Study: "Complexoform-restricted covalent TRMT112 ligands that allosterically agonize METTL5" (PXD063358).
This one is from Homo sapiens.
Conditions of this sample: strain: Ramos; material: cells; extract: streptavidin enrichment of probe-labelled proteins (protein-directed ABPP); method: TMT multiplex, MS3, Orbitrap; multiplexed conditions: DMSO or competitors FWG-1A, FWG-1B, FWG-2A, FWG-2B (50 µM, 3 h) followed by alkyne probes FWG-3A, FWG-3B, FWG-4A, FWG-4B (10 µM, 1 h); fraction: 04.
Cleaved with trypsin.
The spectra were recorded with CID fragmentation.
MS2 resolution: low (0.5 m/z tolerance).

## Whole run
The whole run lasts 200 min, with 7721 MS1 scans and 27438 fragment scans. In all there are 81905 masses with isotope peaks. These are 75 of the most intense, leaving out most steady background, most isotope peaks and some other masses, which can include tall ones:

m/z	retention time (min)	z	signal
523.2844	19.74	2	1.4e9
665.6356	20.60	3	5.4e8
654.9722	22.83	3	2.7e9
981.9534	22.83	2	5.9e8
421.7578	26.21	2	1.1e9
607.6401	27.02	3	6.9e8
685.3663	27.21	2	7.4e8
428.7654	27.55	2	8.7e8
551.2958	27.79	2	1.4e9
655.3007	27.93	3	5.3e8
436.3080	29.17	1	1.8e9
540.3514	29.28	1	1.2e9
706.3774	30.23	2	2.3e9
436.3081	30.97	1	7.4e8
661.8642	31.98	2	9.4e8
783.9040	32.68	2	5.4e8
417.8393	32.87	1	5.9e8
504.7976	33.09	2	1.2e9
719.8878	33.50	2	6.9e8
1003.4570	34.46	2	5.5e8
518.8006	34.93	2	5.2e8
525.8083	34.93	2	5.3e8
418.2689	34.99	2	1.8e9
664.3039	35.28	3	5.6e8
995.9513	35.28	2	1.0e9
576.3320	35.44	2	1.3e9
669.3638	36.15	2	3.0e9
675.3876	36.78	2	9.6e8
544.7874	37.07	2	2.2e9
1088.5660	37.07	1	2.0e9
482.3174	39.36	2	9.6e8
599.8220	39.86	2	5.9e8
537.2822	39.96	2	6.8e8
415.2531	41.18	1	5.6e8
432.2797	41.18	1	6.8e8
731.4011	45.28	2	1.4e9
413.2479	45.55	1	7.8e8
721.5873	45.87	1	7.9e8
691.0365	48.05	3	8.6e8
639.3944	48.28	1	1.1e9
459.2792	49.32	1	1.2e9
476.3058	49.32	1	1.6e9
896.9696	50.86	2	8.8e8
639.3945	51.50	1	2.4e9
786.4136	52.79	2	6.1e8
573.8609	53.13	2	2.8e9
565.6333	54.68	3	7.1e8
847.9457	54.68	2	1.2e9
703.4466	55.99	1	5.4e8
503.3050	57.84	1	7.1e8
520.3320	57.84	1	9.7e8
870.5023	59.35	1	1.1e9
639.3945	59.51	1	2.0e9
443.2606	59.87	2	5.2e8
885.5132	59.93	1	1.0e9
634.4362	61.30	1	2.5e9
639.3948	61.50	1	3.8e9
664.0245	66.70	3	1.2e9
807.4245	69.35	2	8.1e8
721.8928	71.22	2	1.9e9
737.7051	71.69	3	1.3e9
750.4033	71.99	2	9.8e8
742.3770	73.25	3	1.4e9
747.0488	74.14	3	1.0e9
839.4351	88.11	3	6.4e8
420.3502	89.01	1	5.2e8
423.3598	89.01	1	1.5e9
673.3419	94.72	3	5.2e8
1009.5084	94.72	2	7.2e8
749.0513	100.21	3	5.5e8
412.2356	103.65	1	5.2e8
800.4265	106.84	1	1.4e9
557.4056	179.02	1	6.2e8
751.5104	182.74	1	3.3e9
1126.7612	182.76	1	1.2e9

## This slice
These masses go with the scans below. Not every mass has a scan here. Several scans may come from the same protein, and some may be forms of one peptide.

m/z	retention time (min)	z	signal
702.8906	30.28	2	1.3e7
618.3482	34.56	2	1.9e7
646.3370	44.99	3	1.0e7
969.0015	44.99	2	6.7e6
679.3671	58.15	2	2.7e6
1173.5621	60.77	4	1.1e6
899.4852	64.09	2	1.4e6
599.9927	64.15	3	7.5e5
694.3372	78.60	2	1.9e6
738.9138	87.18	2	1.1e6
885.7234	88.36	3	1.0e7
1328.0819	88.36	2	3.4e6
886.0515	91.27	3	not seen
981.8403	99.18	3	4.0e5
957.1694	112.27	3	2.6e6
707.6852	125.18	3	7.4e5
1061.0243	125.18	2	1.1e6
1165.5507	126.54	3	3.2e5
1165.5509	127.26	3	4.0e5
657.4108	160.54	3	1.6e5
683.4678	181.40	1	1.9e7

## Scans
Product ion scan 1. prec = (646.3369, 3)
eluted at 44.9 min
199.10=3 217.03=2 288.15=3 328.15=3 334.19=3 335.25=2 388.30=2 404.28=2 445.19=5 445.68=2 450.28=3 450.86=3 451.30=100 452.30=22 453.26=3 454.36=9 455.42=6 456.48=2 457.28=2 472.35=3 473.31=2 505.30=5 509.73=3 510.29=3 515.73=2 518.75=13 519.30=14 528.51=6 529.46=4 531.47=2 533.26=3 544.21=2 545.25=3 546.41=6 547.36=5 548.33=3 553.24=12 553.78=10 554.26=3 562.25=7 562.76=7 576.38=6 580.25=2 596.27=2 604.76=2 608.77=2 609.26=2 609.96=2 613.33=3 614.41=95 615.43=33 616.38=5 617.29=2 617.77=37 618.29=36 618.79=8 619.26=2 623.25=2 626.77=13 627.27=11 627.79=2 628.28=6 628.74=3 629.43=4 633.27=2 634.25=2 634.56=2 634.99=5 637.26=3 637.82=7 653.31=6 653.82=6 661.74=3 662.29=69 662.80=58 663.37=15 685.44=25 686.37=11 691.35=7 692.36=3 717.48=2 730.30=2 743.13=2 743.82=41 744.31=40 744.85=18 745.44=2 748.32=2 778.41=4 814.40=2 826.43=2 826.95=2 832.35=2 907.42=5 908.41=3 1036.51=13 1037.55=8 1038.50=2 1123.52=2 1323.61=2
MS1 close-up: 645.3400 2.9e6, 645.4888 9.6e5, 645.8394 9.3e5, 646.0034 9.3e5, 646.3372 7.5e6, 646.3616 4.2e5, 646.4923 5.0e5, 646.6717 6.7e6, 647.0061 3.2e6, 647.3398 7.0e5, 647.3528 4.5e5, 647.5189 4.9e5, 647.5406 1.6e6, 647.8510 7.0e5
Hits:
1) [+304.2071]-SIADSEESEAYK[+304.2071] (prob. 99%)
Protein: Replication termination factor 2 (RTF2, Q9BY42)
Fragment assignments:
m/z 451.30: y(1)
m/z 614.41: y(2)
m/z 685.44: y(3)
m/z 580.25: y(7)^2+
m/z 505.30: b(2)
m/z 576.38: b(3)
m/z 691.35: b(4)
m/z 778.41: b(5)
m/z 907.42: b(6)
m/z 454.36: b(6)^2+
m/z 1036.51: b(7)
m/z 518.75: b(7)^2+
m/z 1123.52: b(8)
m/z 562.25: b(8)^2+
m/z 626.77: b(9)^2+
m/z 1323.61: b(10)
m/z 662.29: b(10)^2+
m/z 743.82: b(11)^2+
m/z 553.24: b(8)-H2O^2+
m/z 617.77: b(9)-H2O^2+
m/z 452.30: y(1) 13C
m/z 615.43: y(2) 13C
m/z 686.37: y(3) 13C
m/z 692.36: b(4) 13C
m/z 908.41: b(6) 13C
m/z 1037.55: b(7) 13C

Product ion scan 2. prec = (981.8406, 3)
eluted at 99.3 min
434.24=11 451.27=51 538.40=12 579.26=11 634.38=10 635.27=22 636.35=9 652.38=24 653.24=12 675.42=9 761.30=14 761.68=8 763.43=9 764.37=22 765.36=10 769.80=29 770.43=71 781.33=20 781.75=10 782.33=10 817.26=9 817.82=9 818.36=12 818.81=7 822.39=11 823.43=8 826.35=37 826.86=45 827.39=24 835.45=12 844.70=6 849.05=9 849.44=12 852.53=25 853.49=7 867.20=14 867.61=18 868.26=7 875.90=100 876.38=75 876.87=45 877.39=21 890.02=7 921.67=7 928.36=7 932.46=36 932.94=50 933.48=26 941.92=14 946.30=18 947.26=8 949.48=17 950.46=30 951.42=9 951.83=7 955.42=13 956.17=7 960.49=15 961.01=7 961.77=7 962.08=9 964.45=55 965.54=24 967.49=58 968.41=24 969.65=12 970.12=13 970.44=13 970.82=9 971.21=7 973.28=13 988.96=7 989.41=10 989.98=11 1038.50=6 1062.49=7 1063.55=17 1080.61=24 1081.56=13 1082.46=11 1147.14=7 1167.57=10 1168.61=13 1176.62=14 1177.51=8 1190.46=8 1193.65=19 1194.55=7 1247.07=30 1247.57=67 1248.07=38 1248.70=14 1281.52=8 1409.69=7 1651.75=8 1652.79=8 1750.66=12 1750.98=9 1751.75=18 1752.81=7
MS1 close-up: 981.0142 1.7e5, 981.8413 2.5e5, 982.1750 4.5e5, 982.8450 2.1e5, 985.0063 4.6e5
Hits:
1) [+304.2071]-ELQM[+15.9949]SEENQELVILDAENSK[+304.2071] (prob. 99%)
Protein: Centromere protein F (CENPF, P49454)
Fragment assignments:
m/z 451.27: y(1)
m/z 538.40: y(2)
m/z 652.38: y(3)
m/z 781.33: y(4)
m/z 852.53: y(5)
m/z 967.49: y(6)
m/z 1080.61: y(7)
m/z 1193.65: y(8)
m/z 434.24: b(1)
m/z 675.42: b(3)
m/z 822.39: b(4)
m/z 1038.50: b(6)
m/z 1167.57: b(7)
m/z 1281.52: b(8)
m/z 1409.69: b(9)
m/z 769.80: b(10)^2+
m/z 1651.75: b(11)
m/z 826.86: b(11)^2+
m/z 1750.98: b(12)
m/z 875.90: b(12)^2+
m/z 932.94: b(13)^2+
m/z 988.96: b(14)^2+
m/z 1247.57: b(19)^2+
m/z 634.38: y(3)-H2O
m/z 763.43: y(4)-H2O
m/z 764.37: y(4)-NH3
m/z 835.45: y(5)-NH3
m/z 949.48: y(6)-H2O
m/z 950.46: y(6)-NH3
m/z 1062.49: y(7)-H2O
m/z 1063.55: y(7)-NH3
m/z 1176.62: y(8)-NH3
m/z 653.24: y(3) 13C
m/z 765.36: y(4)-NH3 13C
m/z 823.43: b(4) 13C
m/z 853.49: y(5) 13C
m/z 951.42: y(6)-NH3 13C
m/z 968.41: y(6) 13C
m/z 1081.56: y(7) 13C
m/z 1177.51: y(8)-NH3 13C
m/z 1652.79: b(11) 13C

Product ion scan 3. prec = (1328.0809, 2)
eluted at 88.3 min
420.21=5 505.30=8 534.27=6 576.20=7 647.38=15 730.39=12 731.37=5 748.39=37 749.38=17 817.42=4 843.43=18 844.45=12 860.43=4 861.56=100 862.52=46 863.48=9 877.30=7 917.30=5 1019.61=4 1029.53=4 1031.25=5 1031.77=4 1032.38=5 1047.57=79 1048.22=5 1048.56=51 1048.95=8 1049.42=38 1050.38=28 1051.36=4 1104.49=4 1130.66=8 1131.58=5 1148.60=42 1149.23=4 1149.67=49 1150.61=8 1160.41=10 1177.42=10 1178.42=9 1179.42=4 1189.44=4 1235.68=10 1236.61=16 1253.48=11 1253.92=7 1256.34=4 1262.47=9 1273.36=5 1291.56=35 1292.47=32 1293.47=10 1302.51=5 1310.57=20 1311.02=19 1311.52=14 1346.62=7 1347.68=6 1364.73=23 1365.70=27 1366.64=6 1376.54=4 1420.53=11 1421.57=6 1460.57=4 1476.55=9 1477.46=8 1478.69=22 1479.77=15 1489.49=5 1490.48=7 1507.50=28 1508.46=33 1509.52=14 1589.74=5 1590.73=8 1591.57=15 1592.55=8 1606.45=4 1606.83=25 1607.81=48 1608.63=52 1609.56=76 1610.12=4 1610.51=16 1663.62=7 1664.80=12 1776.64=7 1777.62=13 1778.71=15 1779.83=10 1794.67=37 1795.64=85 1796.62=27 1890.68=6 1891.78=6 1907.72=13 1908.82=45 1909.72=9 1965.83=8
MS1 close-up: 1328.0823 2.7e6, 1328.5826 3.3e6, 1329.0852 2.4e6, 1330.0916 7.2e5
Hits:
1) [+304.2071]-DNLTLWTSENQGDEGDAGEGEN (prob. 99%)
Protein: 14-3-3 protein beta/alpha (YWHAB, P31946)
Fragment assignments:
m/z 505.30: y(5)
m/z 576.20: y(6)
m/z 877.30: y(9)
m/z 1049.42: y(11)
m/z 1177.42: y(12)
m/z 1291.56: y(13)
m/z 1420.53: y(14)
m/z 1507.50: y(15)
m/z 1608.63: y(16)
m/z 1794.67: y(17)
m/z 1907.72: y(18)
m/z 420.21: b(1)
m/z 534.27: b(2)
m/z 647.38: b(3)
m/z 861.56: b(5)
m/z 1047.57: b(6)
m/z 1148.60: b(7)
m/z 1235.68: b(8)
m/z 1364.73: b(9)
m/z 1478.69: b(10)
m/z 1606.83: b(11)
m/z 1160.41: y(12)-NH3
m/z 1489.49: y(15)-H2O
m/z 1490.48: y(15)-NH3
m/z 1590.73: y(16)-H2O
m/z 1591.57: y(16)-NH3
m/z 1776.64: y(17)-H2O
m/z 1777.62: y(17)-NH3
m/z 1890.68: y(18)-NH3
m/z 730.39: b(4)-H2O
m/z 843.43: b(5)-H2O
m/z 1029.53: b(6)-H2O
m/z 1130.66: b(7)-H2O
m/z 1346.62: b(9)-H2O
m/z 1589.74: b(11)-NH3
m/z 1019.61: a(6)
m/z 748.39: b(4) or y(8)
m/z 862.52: b(5) 13C
m/z 1050.38: y(11) 13C
m/z 1178.42: y(12) 13C
m/z 1292.47: y(13) 13C
m/z 1421.57: y(14) 13C
m/z 1479.77: b(10) 13C
m/z 1592.55: y(16)-NH3 13C
m/z 1778.71: y(17)-NH3 13C
m/z 1891.78: y(18)-NH3 13C

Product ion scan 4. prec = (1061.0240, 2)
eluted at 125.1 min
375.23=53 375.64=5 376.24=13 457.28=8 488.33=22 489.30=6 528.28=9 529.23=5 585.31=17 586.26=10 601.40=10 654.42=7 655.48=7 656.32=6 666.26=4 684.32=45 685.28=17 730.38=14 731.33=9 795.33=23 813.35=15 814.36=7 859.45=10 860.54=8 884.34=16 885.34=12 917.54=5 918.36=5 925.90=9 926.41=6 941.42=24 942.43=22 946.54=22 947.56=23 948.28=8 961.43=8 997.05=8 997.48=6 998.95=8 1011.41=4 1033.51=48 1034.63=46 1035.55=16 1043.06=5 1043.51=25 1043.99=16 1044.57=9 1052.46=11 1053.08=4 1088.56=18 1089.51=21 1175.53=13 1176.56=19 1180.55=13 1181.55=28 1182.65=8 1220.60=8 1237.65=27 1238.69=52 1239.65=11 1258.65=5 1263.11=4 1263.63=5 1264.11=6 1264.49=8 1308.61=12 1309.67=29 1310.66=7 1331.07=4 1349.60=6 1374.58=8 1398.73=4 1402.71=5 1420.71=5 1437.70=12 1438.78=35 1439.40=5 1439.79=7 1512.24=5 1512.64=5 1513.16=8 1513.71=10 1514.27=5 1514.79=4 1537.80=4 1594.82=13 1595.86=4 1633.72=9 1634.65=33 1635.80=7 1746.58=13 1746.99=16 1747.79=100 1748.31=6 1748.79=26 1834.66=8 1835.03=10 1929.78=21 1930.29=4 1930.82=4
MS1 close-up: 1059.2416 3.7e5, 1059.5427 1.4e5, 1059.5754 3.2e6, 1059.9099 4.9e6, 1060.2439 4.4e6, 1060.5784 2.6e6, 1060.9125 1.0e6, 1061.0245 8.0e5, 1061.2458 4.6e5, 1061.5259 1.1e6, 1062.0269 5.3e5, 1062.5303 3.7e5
Hits:
1) [+42.0106]-SAAGAGAGVEAGFSSEELLSLR (prob. 99%)
Protein: Ankyrin repeat domain-containing protein 10 (ANKRD10, Q9NXR5)
Fragment assignments:
m/z 375.23: y(3)
m/z 488.33: y(4)
m/z 601.40: y(5)
m/z 730.38: y(6)
m/z 859.45: y(7)
m/z 946.54: y(8)
m/z 1033.51: y(9)
m/z 1180.55: y(10)
m/z 1237.65: y(11)
m/z 1308.61: y(12)
m/z 1437.70: y(13)
m/z 457.28: b(6)
m/z 528.28: b(7)
m/z 585.31: b(8)
m/z 684.32: b(9)
m/z 813.35: b(10)
m/z 884.34: b(11)
m/z 941.42: b(12)
m/z 1088.56: b(13)
m/z 1175.53: b(14)
m/z 1633.72: b(18)
m/z 1220.60: y(11)-NH3
m/z 1420.71: y(13)-NH3
m/z 666.26: b(9)-H2O
m/z 795.33: b(10)-H2O
m/z 1374.58: b(16)-NH3
m/z 489.30: y(4) 13C
m/z 685.28: b(9) 13C
m/z 731.33: y(6) 13C
m/z 814.36: b(10) 13C
m/z 885.34: b(11) 13C

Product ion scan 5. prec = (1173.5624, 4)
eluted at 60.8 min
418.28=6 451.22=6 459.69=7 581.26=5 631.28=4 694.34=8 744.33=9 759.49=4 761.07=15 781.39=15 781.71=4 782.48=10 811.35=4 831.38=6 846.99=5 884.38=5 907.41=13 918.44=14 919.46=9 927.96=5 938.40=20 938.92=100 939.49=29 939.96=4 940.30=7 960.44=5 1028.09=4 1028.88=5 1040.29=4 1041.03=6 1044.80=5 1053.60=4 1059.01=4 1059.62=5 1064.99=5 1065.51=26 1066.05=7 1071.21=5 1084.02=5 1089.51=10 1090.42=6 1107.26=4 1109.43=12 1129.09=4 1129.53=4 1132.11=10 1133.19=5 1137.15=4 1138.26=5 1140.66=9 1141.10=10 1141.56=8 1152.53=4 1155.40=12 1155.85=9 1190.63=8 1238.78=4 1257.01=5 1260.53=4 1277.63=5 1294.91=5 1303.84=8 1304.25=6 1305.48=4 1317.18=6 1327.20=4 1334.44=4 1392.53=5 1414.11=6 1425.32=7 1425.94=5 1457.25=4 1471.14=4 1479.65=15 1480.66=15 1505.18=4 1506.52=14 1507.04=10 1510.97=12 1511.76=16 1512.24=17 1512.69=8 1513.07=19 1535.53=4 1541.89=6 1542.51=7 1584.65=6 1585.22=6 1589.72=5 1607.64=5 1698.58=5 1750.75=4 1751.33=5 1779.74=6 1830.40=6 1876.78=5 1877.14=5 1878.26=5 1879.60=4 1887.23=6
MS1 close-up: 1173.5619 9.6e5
Hits:
1) [+304.2071]-IYYSEETSSDQGNEDEEEPK[+304.2071]EVSSSTELHSNEK[+304.2071] with an M+2 precursor (prob. 85%)
2) [+304.2071]-IYYSEETSSDQGN[+0.9840]EDEEEPK[+304.2071]EVSSSTELHSNEK[+304.2071] with an M+1 precursor (prob. 10%)
Protein: 1-phosphatidylinositol 4,5-bisphosphate phosphodiesterase gamma-1 (PLCG1, P19174)
Fragment assignments for the first candidate:
m/z 451.22: y(1)
m/z 694.34: y(3)
m/z 781.39: y(4)
m/z 918.44: y(5)
m/z 459.69: y(5)^2+
m/z 631.28: y(8)^2+
m/z 811.35: y(12)^2+
m/z 1513.07: y(21)^2+
m/z 1541.89: y(22)^2+
m/z 1109.43: y(24)^3+
m/z 418.28: b(1)
m/z 581.26: b(2)
m/z 744.33: b(3)
m/z 831.38: b(4)
m/z 960.44: b(5)
m/z 1089.51: b(6)
m/z 1190.63: b(7)
m/z 1277.63: b(8)
m/z 1479.65: b(10)
m/z 1607.64: b(11)
m/z 1141.10: b(17)^2+
m/z 1303.84: b(29)^3+
m/z 1589.72: b(11)-H2O
m/z 1132.11: b(17)-H2O^2+
m/z 919.46: y(5) 13C
m/z 1090.42: b(6) 13C
m/z 1480.66: b(10) 13C

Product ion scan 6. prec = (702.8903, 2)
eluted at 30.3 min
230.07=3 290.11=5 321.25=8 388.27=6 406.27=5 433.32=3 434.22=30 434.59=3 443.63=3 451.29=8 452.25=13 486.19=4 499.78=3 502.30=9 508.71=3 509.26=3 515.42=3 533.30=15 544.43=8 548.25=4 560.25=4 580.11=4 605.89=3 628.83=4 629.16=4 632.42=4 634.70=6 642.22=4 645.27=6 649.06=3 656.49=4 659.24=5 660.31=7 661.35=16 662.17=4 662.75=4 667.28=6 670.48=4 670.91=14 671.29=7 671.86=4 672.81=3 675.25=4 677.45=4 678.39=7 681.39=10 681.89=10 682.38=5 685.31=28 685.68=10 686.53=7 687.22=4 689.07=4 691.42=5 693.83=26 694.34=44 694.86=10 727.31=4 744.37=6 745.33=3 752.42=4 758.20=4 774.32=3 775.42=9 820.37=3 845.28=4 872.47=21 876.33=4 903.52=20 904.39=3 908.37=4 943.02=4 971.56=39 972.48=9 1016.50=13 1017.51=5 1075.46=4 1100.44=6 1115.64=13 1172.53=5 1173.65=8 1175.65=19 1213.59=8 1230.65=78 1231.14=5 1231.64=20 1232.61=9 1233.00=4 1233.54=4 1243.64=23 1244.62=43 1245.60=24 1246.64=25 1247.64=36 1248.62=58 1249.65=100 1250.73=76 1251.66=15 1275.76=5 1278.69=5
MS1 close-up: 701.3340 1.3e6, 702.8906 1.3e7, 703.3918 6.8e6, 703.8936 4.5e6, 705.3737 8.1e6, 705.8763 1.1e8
Hits:
1) [+304.2071]-EVQNQLVDR (prob. 99%)
Protein: Protein CIP2A (CIP2A, Q8TCG1)
Fragment assignments:
m/z 290.11: y(2)
m/z 502.30: y(4)
m/z 744.37: y(6)
m/z 872.47: y(7)
m/z 971.56: y(8)
m/z 434.22: b(1)
m/z 533.30: b(2)
m/z 661.35: b(3)
m/z 775.42: b(4)
m/z 903.52: b(5)
m/z 1016.50: b(6)
m/z 1115.64: b(7)
m/z 1230.65: b(8)
m/z 727.31: y(6)-NH3
m/z 1213.59: b(8)-NH3
m/z 406.27: a(1)
m/z 694.34: parent-H2O^2+
m/z 662.17: b(3) 13C
m/z 745.33: y(6) 13C
m/z 904.39: b(5) 13C
m/z 972.48: y(8) 13C
m/z 1017.51: b(6) 13C

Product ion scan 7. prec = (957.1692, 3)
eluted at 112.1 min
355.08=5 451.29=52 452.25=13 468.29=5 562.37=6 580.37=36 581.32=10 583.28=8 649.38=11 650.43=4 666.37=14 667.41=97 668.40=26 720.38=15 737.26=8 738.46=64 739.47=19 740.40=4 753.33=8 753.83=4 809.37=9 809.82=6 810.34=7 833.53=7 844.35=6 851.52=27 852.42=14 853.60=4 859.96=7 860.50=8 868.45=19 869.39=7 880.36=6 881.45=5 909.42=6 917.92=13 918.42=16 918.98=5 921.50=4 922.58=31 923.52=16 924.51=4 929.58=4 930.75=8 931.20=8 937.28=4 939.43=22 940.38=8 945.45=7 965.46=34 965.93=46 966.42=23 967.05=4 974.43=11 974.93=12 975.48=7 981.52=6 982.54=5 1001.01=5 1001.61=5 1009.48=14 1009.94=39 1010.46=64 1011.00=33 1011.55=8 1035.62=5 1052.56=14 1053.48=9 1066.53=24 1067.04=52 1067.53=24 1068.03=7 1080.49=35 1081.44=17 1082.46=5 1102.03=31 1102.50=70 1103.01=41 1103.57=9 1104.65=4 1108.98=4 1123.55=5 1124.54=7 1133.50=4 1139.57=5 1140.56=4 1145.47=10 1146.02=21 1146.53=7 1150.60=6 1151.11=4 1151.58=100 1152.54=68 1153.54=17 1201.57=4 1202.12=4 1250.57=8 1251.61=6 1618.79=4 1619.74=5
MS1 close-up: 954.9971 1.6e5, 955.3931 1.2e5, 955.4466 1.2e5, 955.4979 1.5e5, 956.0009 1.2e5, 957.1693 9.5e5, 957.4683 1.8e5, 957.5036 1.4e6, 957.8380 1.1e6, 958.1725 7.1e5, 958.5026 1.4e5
Hits:
1) [+304.2071]-M[+15.9949]EEVAEAAPQELDTIALASEK[+304.2071] (prob. 98%)
Protein: Pseudouridylate synthase RPUSD2 (RPUSD2, Q8IZ73)
Fragment assignments:
m/z 451.29: y(1)
m/z 580.37: y(2)
m/z 667.41: y(3)
m/z 738.46: y(4)
m/z 851.52: y(5)
m/z 922.58: y(6)
m/z 1035.62: y(7)
m/z 859.96: y(13)^2+
m/z 931.20: y(15)^2+
m/z 809.37: b(4)
m/z 880.36: b(5)
m/z 1009.48: b(6)
m/z 1080.49: b(7)
m/z 1151.58: b(8)
m/z 753.33: b(11)^2+
m/z 1618.79: b(12)
m/z 918.42: b(14)^2+
m/z 974.93: b(15)^2+
m/z 1010.46: b(16)^2+
m/z 1067.04: b(17)^2+
m/z 1102.50: b(18)^2+
m/z 1146.02: b(19)^2+
m/z 562.37: y(2)-H2O
m/z 649.38: y(3)-H2O
m/z 720.38: y(4)-H2O
m/z 833.53: y(5)-H2O
m/z 1133.50: b(8)-H2O
m/z 965.46: b(15)-H2O^2+
m/z 1001.01: b(16)-H2O^2+
m/z 981.52: a(6)
m/z 1052.56: a(7)
m/z 1123.55: a(8)
m/z 668.40: y(3) 13C
m/z 739.47: y(4) 13C
m/z 852.42: y(5) 13C
m/z 923.52: y(6) 13C
m/z 1081.44: b(7) 13C
m/z 1152.54: b(8) 13C

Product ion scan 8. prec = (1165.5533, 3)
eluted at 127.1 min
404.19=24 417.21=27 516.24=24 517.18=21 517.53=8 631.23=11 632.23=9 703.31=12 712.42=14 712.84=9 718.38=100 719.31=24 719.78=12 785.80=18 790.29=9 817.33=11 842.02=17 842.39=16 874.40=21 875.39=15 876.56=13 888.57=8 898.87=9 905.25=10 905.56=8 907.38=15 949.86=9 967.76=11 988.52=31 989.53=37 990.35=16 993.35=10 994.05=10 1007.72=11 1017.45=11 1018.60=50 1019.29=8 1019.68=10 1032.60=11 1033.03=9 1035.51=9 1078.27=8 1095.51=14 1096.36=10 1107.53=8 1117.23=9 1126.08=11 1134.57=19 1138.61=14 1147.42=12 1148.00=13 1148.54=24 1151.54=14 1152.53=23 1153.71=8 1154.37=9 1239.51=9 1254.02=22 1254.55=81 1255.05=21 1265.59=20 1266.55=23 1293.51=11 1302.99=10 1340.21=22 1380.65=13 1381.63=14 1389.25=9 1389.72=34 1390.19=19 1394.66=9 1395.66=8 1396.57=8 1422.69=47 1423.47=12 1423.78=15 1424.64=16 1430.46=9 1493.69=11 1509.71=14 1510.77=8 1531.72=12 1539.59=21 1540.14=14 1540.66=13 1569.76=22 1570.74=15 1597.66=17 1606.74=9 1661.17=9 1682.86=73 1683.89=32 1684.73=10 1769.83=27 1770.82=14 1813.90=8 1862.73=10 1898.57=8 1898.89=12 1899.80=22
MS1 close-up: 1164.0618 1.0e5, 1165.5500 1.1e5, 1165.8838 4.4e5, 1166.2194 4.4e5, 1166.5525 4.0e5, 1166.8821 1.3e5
Hits:
1) [+304.2071]-VIGESDIM[+15.9949]QEFLSESDENYNGVSDVELR (prob. 99%)
Protein: Sorting nexin-27 (SNX27, Q96L92)
Fragment assignments:
m/z 417.21: y(3)
m/z 516.24: y(4)
m/z 631.23: y(5)
m/z 718.38: y(6)
m/z 817.33: y(7)
m/z 874.40: y(8)
m/z 988.52: y(9)
m/z 1151.54: y(10)
m/z 1265.59: y(11)
m/z 1394.66: y(12)
m/z 1509.71: y(13)
m/z 907.38: y(16)^2+
m/z 1239.51: y(21)^2+
m/z 1396.57: y(24)^2+
m/z 404.19: b(1)
m/z 517.53: b(2)
m/z 905.56: b(6)
m/z 1018.60: b(7)
m/z 1422.69: b(10)
m/z 1569.76: b(11)
m/z 1682.86: b(12)
m/z 1769.83: b(13)
m/z 1898.89: b(14)
m/z 949.86: b(14)^2+
m/z 1254.55: b(19)^2+
m/z 1389.25: b(22)^2+
m/z 1539.59: b(25)^2+
m/z 719.31: y(6) 13C
m/z 875.39: y(8) 13C
m/z 1395.66: y(12) 13C
m/z 1510.77: y(13) 13C
m/z 1570.74: b(11) 13C
m/z 1683.89: b(12) 13C
m/z 1770.82: b(13) 13C

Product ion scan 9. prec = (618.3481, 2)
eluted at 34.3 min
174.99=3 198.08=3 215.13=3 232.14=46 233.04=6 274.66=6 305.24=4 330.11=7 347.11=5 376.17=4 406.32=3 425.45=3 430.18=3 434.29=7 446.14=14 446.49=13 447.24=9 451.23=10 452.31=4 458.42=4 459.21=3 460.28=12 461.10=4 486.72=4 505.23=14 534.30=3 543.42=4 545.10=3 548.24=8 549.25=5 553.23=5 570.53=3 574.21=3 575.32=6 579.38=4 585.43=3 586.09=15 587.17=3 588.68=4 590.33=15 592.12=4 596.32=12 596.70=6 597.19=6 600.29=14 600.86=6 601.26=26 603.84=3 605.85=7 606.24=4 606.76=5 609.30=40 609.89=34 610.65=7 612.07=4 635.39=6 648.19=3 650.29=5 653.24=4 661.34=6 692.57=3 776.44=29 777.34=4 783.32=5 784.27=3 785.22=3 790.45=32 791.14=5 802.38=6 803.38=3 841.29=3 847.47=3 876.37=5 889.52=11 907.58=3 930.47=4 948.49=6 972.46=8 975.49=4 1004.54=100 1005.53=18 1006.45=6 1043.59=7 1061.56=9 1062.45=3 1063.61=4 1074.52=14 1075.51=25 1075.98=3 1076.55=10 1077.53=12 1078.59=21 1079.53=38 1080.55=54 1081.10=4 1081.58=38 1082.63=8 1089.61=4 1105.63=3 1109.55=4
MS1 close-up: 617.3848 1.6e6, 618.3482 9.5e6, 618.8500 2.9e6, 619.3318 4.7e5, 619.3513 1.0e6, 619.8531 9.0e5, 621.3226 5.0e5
Hits:
1) [+304.2071]-ENLEGTLR (prob. 90%)
Protein: LIM domain kinase 2 (LIMK2, P53671)
Fragment assignments:
m/z 174.99: y(1)
m/z 446.14: y(4)
m/z 575.32: y(5)
m/z 802.38: y(7)
m/z 434.29: b(1)
m/z 548.24: b(2)
m/z 661.34: b(3)
m/z 790.45: b(4)
m/z 847.47: b(5)
m/z 948.49: b(6)
m/z 1061.56: b(7)
m/z 930.47: b(6)-H2O
m/z 1043.59: b(7)-H2O
m/z 406.32: a(1)
m/z 609.30: parent-H2O^2+
m/z 803.38: y(7) 13C
m/z 1062.45: b(7) 13C

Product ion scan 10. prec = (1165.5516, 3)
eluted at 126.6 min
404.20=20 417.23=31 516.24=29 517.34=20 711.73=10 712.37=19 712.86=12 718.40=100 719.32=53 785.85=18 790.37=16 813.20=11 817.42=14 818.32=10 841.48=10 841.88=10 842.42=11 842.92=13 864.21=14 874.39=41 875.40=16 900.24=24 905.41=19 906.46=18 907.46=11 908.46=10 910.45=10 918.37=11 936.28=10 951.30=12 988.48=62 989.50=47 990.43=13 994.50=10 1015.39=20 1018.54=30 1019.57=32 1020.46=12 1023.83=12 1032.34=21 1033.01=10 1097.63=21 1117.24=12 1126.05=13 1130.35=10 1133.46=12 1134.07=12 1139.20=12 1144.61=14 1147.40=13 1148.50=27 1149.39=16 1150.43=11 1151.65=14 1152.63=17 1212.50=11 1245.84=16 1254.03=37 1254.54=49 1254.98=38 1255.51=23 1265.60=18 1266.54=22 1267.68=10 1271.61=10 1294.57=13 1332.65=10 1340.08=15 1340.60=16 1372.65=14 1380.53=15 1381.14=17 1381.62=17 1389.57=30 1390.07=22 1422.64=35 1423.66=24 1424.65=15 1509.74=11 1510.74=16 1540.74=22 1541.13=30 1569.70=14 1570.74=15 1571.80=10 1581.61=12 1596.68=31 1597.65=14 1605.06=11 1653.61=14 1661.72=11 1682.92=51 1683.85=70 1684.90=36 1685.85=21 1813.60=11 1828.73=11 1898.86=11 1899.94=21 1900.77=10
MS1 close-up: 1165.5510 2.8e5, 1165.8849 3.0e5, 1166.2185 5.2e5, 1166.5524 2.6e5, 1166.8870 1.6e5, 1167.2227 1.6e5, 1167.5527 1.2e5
Same precursor as scan 8 and at about the same time. Recurring here: that scan's y(4), y(6), y(7), y(8), y(9), y(10), y(11) and y(13).
Hits:
1) [+304.2071]-VIGESDIM[+15.9949]QEFLSESDENYNGVSDVELR (prob. 98%)
Protein: Sorting nexin-27 (SNX27, Q96L92)
Fragment assignments:
m/z 417.23: y(3)
m/z 516.24: y(4)
m/z 718.40: y(6)
m/z 817.42: y(7)
m/z 874.39: y(8)
m/z 988.48: y(9)
m/z 1151.65: y(10)
m/z 1265.60: y(11)
m/z 1509.74: y(13)
m/z 1596.68: y(14)
m/z 404.20: b(1)
m/z 905.41: b(6)
m/z 1018.54: b(7)
m/z 1422.64: b(10)
m/z 1569.70: b(11)
m/z 1682.92: b(12)
m/z 1898.86: b(14)
m/z 1254.54: b(19)^2+
m/z 1340.08: b(21)^2+
m/z 1389.57: b(22)^2+
m/z 719.32: y(6) 13C
m/z 875.40: y(8) 13C
m/z 989.50: y(9) 13C
m/z 1423.66: b(10) 13C
m/z 1570.74: b(11) 13C
m/z 1597.65: y(14) 13C

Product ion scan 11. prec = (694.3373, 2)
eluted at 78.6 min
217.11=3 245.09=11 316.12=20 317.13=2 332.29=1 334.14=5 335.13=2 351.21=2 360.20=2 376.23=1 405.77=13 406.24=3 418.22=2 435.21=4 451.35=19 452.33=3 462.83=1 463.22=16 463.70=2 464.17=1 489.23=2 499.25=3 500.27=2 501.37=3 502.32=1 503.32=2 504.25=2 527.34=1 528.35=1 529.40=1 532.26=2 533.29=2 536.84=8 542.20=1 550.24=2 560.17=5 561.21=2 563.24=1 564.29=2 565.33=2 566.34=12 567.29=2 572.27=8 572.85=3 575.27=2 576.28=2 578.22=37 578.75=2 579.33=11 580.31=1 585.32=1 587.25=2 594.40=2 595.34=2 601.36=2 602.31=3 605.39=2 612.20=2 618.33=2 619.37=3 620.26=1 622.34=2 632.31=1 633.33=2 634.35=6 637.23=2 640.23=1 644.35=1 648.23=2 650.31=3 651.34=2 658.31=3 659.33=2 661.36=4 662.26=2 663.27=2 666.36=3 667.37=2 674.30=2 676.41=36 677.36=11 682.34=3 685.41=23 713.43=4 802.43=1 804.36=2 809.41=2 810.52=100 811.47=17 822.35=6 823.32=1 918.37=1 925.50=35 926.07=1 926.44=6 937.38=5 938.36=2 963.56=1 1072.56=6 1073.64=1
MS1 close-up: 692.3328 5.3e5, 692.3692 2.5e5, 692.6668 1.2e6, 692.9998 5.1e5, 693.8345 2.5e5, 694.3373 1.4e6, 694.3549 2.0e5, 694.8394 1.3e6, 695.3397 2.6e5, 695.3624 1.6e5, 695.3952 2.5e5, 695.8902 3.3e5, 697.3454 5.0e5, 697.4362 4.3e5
Hits:
1) DEAFDPFDK[+304.2071] (prob. 99%)
Protein: 1-phosphatidylinositol 4,5-bisphosphate phosphodiesterase gamma-1 (PLCG1, P19174)
Fragment assignments:
m/z 451.35: y(1)
m/z 566.34: y(2)
m/z 713.43: y(3)
m/z 810.52: y(4)
m/z 405.77: y(4)^2+
m/z 925.50: y(5)
m/z 1072.56: y(6)
m/z 536.84: y(6)^2+
m/z 572.27: y(7)^2+
m/z 245.09: b(2)
m/z 316.12: b(3)
m/z 463.22: b(4)
m/z 578.22: b(5)
m/z 822.35: b(7)
m/z 937.38: b(8)
m/z 560.17: b(5)-H2O
m/z 217.11: a(2)
m/z 435.21: a(4)
m/z 685.41: parent-H2O^2+
m/z 452.33: y(1) 13C
m/z 561.21: b(5)-H2O 13C
m/z 567.29: y(2) 13C
m/z 811.47: y(4) 13C
m/z 823.32: b(7) 13C
m/z 938.36: b(8) 13C
m/z 1073.64: y(6) 13C

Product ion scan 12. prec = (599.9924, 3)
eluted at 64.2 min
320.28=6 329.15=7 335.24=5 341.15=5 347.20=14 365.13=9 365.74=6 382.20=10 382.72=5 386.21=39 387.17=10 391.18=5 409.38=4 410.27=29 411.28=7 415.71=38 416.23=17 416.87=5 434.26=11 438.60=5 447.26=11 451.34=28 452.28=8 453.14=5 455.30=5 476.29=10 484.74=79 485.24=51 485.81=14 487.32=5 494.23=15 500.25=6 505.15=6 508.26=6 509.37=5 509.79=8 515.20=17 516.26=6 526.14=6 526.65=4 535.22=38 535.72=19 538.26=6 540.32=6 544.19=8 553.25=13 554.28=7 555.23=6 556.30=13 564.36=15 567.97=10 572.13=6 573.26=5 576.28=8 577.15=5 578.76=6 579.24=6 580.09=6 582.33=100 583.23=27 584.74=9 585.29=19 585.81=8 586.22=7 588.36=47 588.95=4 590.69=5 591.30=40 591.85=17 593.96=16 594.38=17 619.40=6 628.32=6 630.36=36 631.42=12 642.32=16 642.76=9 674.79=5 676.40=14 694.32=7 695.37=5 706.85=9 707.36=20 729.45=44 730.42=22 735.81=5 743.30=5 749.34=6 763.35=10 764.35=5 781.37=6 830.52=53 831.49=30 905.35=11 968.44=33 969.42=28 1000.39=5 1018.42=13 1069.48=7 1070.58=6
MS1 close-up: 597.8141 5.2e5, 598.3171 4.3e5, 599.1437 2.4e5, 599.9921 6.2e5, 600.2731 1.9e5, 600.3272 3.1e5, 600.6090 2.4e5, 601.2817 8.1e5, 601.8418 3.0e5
Hits:
1) [+304.2071]-EPVVTPQDLEGPGR (prob. 99%)
Protein: Microtubule-associated protein 1S (MAP1S, Q66K74)
Fragment assignments:
m/z 329.15: y(3)
m/z 386.21: y(4)
m/z 515.20: y(5)
m/z 628.32: y(6)
m/z 743.30: y(7)
m/z 968.44: y(9)
m/z 484.74: y(9)^2+
m/z 1069.48: y(10)
m/z 535.22: y(10)^2+
m/z 584.74: y(11)^2+
m/z 434.26: b(1)
m/z 630.36: b(3)
m/z 729.45: b(4)
m/z 830.52: b(5)
m/z 415.71: b(5)^2+
m/z 642.32: b(9)^2+
m/z 707.36: b(10)^2+
m/z 593.96: parent-H2O^3+
m/z 387.17: y(4) 13C
m/z 516.26: y(5) 13C
m/z 631.42: b(3) 13C
m/z 730.42: b(4) 13C
m/z 831.49: b(5) 13C
m/z 1070.58: y(10) 13C

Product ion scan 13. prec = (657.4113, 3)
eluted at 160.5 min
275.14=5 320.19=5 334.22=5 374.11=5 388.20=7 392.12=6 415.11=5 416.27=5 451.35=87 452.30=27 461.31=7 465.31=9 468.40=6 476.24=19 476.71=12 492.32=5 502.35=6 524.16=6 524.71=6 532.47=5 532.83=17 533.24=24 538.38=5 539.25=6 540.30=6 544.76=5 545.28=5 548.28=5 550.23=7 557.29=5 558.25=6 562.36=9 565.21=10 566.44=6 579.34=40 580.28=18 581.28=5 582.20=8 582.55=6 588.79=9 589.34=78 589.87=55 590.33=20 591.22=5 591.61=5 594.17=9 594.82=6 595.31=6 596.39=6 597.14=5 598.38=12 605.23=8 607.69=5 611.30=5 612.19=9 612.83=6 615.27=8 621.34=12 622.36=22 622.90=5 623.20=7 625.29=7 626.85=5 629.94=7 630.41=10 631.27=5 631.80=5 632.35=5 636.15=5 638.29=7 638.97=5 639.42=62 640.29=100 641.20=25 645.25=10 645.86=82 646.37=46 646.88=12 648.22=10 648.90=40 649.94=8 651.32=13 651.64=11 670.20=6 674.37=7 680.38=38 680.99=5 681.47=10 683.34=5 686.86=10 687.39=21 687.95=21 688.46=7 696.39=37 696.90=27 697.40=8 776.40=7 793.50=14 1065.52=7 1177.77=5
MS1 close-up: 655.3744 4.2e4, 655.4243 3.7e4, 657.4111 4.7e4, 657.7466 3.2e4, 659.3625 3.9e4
Hits:
1) [+304.2071]-TLTM[+15.9949]IALILTQK[+304.2071] (prob. 90%)
Protein: Transcription termination factor 2 (TTF2, Q9UNY4)
Fragment assignments:
m/z 451.35: y(1)
m/z 579.34: y(2)
m/z 680.38: y(3)
m/z 793.50: y(4)
m/z 476.24: b(6)^2+
m/z 533.24: b(7)^2+
m/z 1177.77: b(8)
m/z 589.34: b(8)^2+
m/z 645.86: b(9)^2+
m/z 696.39: b(10)^2+
m/z 562.36: y(2)-NH3
m/z 687.39: b(10)-H2O^2+
m/z 651.64: parent-H2O^3+
m/z 452.30: y(1) 13C
m/z 580.28: y(2) 13C

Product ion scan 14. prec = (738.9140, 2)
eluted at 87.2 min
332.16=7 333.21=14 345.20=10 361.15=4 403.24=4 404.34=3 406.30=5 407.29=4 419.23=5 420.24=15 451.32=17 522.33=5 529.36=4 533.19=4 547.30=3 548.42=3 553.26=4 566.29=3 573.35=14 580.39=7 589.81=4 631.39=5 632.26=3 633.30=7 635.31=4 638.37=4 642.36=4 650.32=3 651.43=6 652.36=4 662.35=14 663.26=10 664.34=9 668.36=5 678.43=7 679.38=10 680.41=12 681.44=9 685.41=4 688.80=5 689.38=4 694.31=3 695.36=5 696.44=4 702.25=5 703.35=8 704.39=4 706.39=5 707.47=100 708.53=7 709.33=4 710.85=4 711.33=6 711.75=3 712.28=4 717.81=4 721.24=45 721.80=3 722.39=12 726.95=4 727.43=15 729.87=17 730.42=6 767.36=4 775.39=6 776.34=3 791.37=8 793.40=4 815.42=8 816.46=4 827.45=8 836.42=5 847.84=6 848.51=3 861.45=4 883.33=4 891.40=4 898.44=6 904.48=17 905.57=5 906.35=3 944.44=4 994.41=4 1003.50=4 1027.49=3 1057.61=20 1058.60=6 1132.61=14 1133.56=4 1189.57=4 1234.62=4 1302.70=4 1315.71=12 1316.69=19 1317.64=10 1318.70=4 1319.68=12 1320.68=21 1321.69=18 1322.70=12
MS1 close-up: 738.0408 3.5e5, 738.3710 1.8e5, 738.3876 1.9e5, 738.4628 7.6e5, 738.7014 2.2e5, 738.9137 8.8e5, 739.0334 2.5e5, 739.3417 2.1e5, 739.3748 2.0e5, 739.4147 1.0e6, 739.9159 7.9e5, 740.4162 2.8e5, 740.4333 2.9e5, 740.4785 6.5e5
Hits:
1) [+304.2071]-DLEIEVEGLR (prob. 99%)
Protein: Keratin, type I cytoskeletal 23 (KRT23, Q9C075) (or a close relative), a common contaminant
Fragment assignments:
m/z 345.20: y(3)
m/z 573.35: y(5)
m/z 815.42: y(7)
m/z 944.44: y(8)
m/z 1057.61: y(9)
m/z 420.24: b(1)
m/z 662.35: b(3)
m/z 775.39: b(4)
m/z 904.48: b(5)
m/z 1003.50: b(6)
m/z 1132.61: b(7)
m/z 1189.57: b(8)
m/z 1302.70: b(9)
m/z 729.87: parent-H2O^2+
m/z 776.34: b(4) 13C
m/z 816.46: y(7) 13C
m/z 905.57: b(5) 13C
m/z 1058.60: y(9) 13C
m/z 1133.56: b(7) 13C

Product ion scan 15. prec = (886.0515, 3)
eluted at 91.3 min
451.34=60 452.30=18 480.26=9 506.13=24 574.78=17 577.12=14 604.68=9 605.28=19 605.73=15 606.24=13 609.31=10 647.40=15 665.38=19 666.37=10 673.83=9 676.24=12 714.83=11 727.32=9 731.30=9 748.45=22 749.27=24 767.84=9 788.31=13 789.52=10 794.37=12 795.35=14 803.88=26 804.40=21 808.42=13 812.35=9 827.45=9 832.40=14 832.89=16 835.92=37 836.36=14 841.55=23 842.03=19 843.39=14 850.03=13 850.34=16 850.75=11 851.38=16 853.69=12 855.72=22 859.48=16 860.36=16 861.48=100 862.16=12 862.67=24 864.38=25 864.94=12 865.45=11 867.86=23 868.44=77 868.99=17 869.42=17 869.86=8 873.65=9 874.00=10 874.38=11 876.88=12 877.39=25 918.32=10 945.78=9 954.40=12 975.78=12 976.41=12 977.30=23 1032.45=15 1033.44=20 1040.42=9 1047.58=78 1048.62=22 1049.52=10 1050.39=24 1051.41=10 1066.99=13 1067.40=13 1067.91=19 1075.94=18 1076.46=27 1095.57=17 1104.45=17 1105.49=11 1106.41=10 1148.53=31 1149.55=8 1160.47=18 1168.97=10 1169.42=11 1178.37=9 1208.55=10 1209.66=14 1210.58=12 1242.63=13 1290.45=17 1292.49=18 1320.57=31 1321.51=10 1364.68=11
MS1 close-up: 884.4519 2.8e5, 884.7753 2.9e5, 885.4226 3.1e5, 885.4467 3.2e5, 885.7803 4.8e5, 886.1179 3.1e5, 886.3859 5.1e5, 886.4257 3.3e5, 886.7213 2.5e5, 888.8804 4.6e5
Compared with scan 3, this peptide measures about 0.99 Da heavier. The peaks in common include that scan's b(3), b(5), b(6), b(7) and b(9).
Hits:
1) [+304.2071]-DNLTLWTSENQGDEGDAGEGEN[+0.9840] (prob. 95%)
Protein: 14-3-3 protein beta/alpha (YWHAB, P31946)
Fragment assignments:
m/z 506.13: y(5)
m/z 577.12: y(6)
m/z 749.27: y(8)
m/z 1050.39: y(11)
m/z 1178.37: y(12)
m/z 1292.49: y(13)
m/z 647.40: b(3)
m/z 748.45: b(4)
m/z 861.48: b(5)
m/z 1047.58: b(6)
m/z 1148.53: b(7)
m/z 1364.68: b(9)
m/z 803.88: b(11)^2+
m/z 832.40: b(12)^2+
m/z 954.40: b(14)^2+
m/z 1048.62: b(6) 13C
m/z 1051.41: y(11) 13C
m/z 1149.55: b(7) 13C

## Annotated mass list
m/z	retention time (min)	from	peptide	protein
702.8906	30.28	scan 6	[+304.2071]-EVQNQLVDR	CIP2A
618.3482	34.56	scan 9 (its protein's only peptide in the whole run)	[+304.2071]-ENLEGTLR	LIMK2 (rests on one peptide)
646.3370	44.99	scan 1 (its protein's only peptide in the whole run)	[+304.2071]-SIADSEESEAYK[+304.2071]	RTF2 (rests on one peptide)
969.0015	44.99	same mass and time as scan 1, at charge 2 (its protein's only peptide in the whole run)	[+304.2071]-SIADSEESEAYK[+304.2071]	RTF2 (rests on one peptide)
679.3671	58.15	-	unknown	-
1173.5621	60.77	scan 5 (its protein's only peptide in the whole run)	[+304.2071]-IYYSEETSSDQGNEDEEEPK[+304.2071]EVSSSTELHSNEK[+304.2071] with an M+2 precursor	PLCG1 (rests on one peptide)
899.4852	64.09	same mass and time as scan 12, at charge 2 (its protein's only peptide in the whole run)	[+304.2071]-EPVVTPQDLEGPGR	MAP1S (rests on one peptide)
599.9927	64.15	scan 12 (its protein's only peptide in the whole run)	[+304.2071]-EPVVTPQDLEGPGR	MAP1S (rests on one peptide)
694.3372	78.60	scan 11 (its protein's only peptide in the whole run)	DEAFDPFDK[+304.2071]	PLCG1 (rests on one peptide)
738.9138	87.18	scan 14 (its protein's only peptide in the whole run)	[+304.2071]-DLEIEVEGLR	KRT23 (or a close relative), a contaminant (rests on one peptide)
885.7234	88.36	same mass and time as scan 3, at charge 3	[+304.2071]-DNLTLWTSENQGDEGDAGEGEN	YWHAB
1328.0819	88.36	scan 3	[+304.2071]-DNLTLWTSENQGDEGDAGEGEN	YWHAB
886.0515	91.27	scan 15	[+304.2071]-DNLTLWTSENQGDEGDAGEGEN[+0.9840]	YWHAB
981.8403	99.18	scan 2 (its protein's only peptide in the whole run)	[+304.2071]-ELQM[+15.9949]SEENQELVILDAENSK[+304.2071]	CENPF (rests on one peptide)
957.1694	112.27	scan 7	[+304.2071]-M[+15.9949]EEVAEAAPQELDTIALASEK[+304.2071]	RPUSD2
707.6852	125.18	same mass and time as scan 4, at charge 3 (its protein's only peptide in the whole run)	[+42.0106]-SAAGAGAGVEAGFSSEELLSLR	ANKRD10 (rests on one peptide)
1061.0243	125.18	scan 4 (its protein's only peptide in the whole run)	[+42.0106]-SAAGAGAGVEAGFSSEELLSLR	ANKRD10 (rests on one peptide)
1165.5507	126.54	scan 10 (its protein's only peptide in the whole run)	[+304.2071]-VIGESDIM[+15.9949]QEFLSESDENYNGVSDVELR	SNX27 (rests on one peptide)
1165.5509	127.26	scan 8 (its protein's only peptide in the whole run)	[+304.2071]-VIGESDIM[+15.9949]QEFLSESDENYNGVSDVELR	SNX27 (rests on one peptide)
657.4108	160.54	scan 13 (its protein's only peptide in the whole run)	[+304.2071]-TLTM[+15.9949]IALILTQK[+304.2071]	TTF2 (rests on one peptide)
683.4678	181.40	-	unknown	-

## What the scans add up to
- Scans 5 and 11: 2 peptides of 1-phosphatidylinositol 4,5-bisphosphate phosphodiesterase gamma-1 (PLCG1, P19174). These scans cover residues 517-549 and 1071-1079 of its 1290 residues.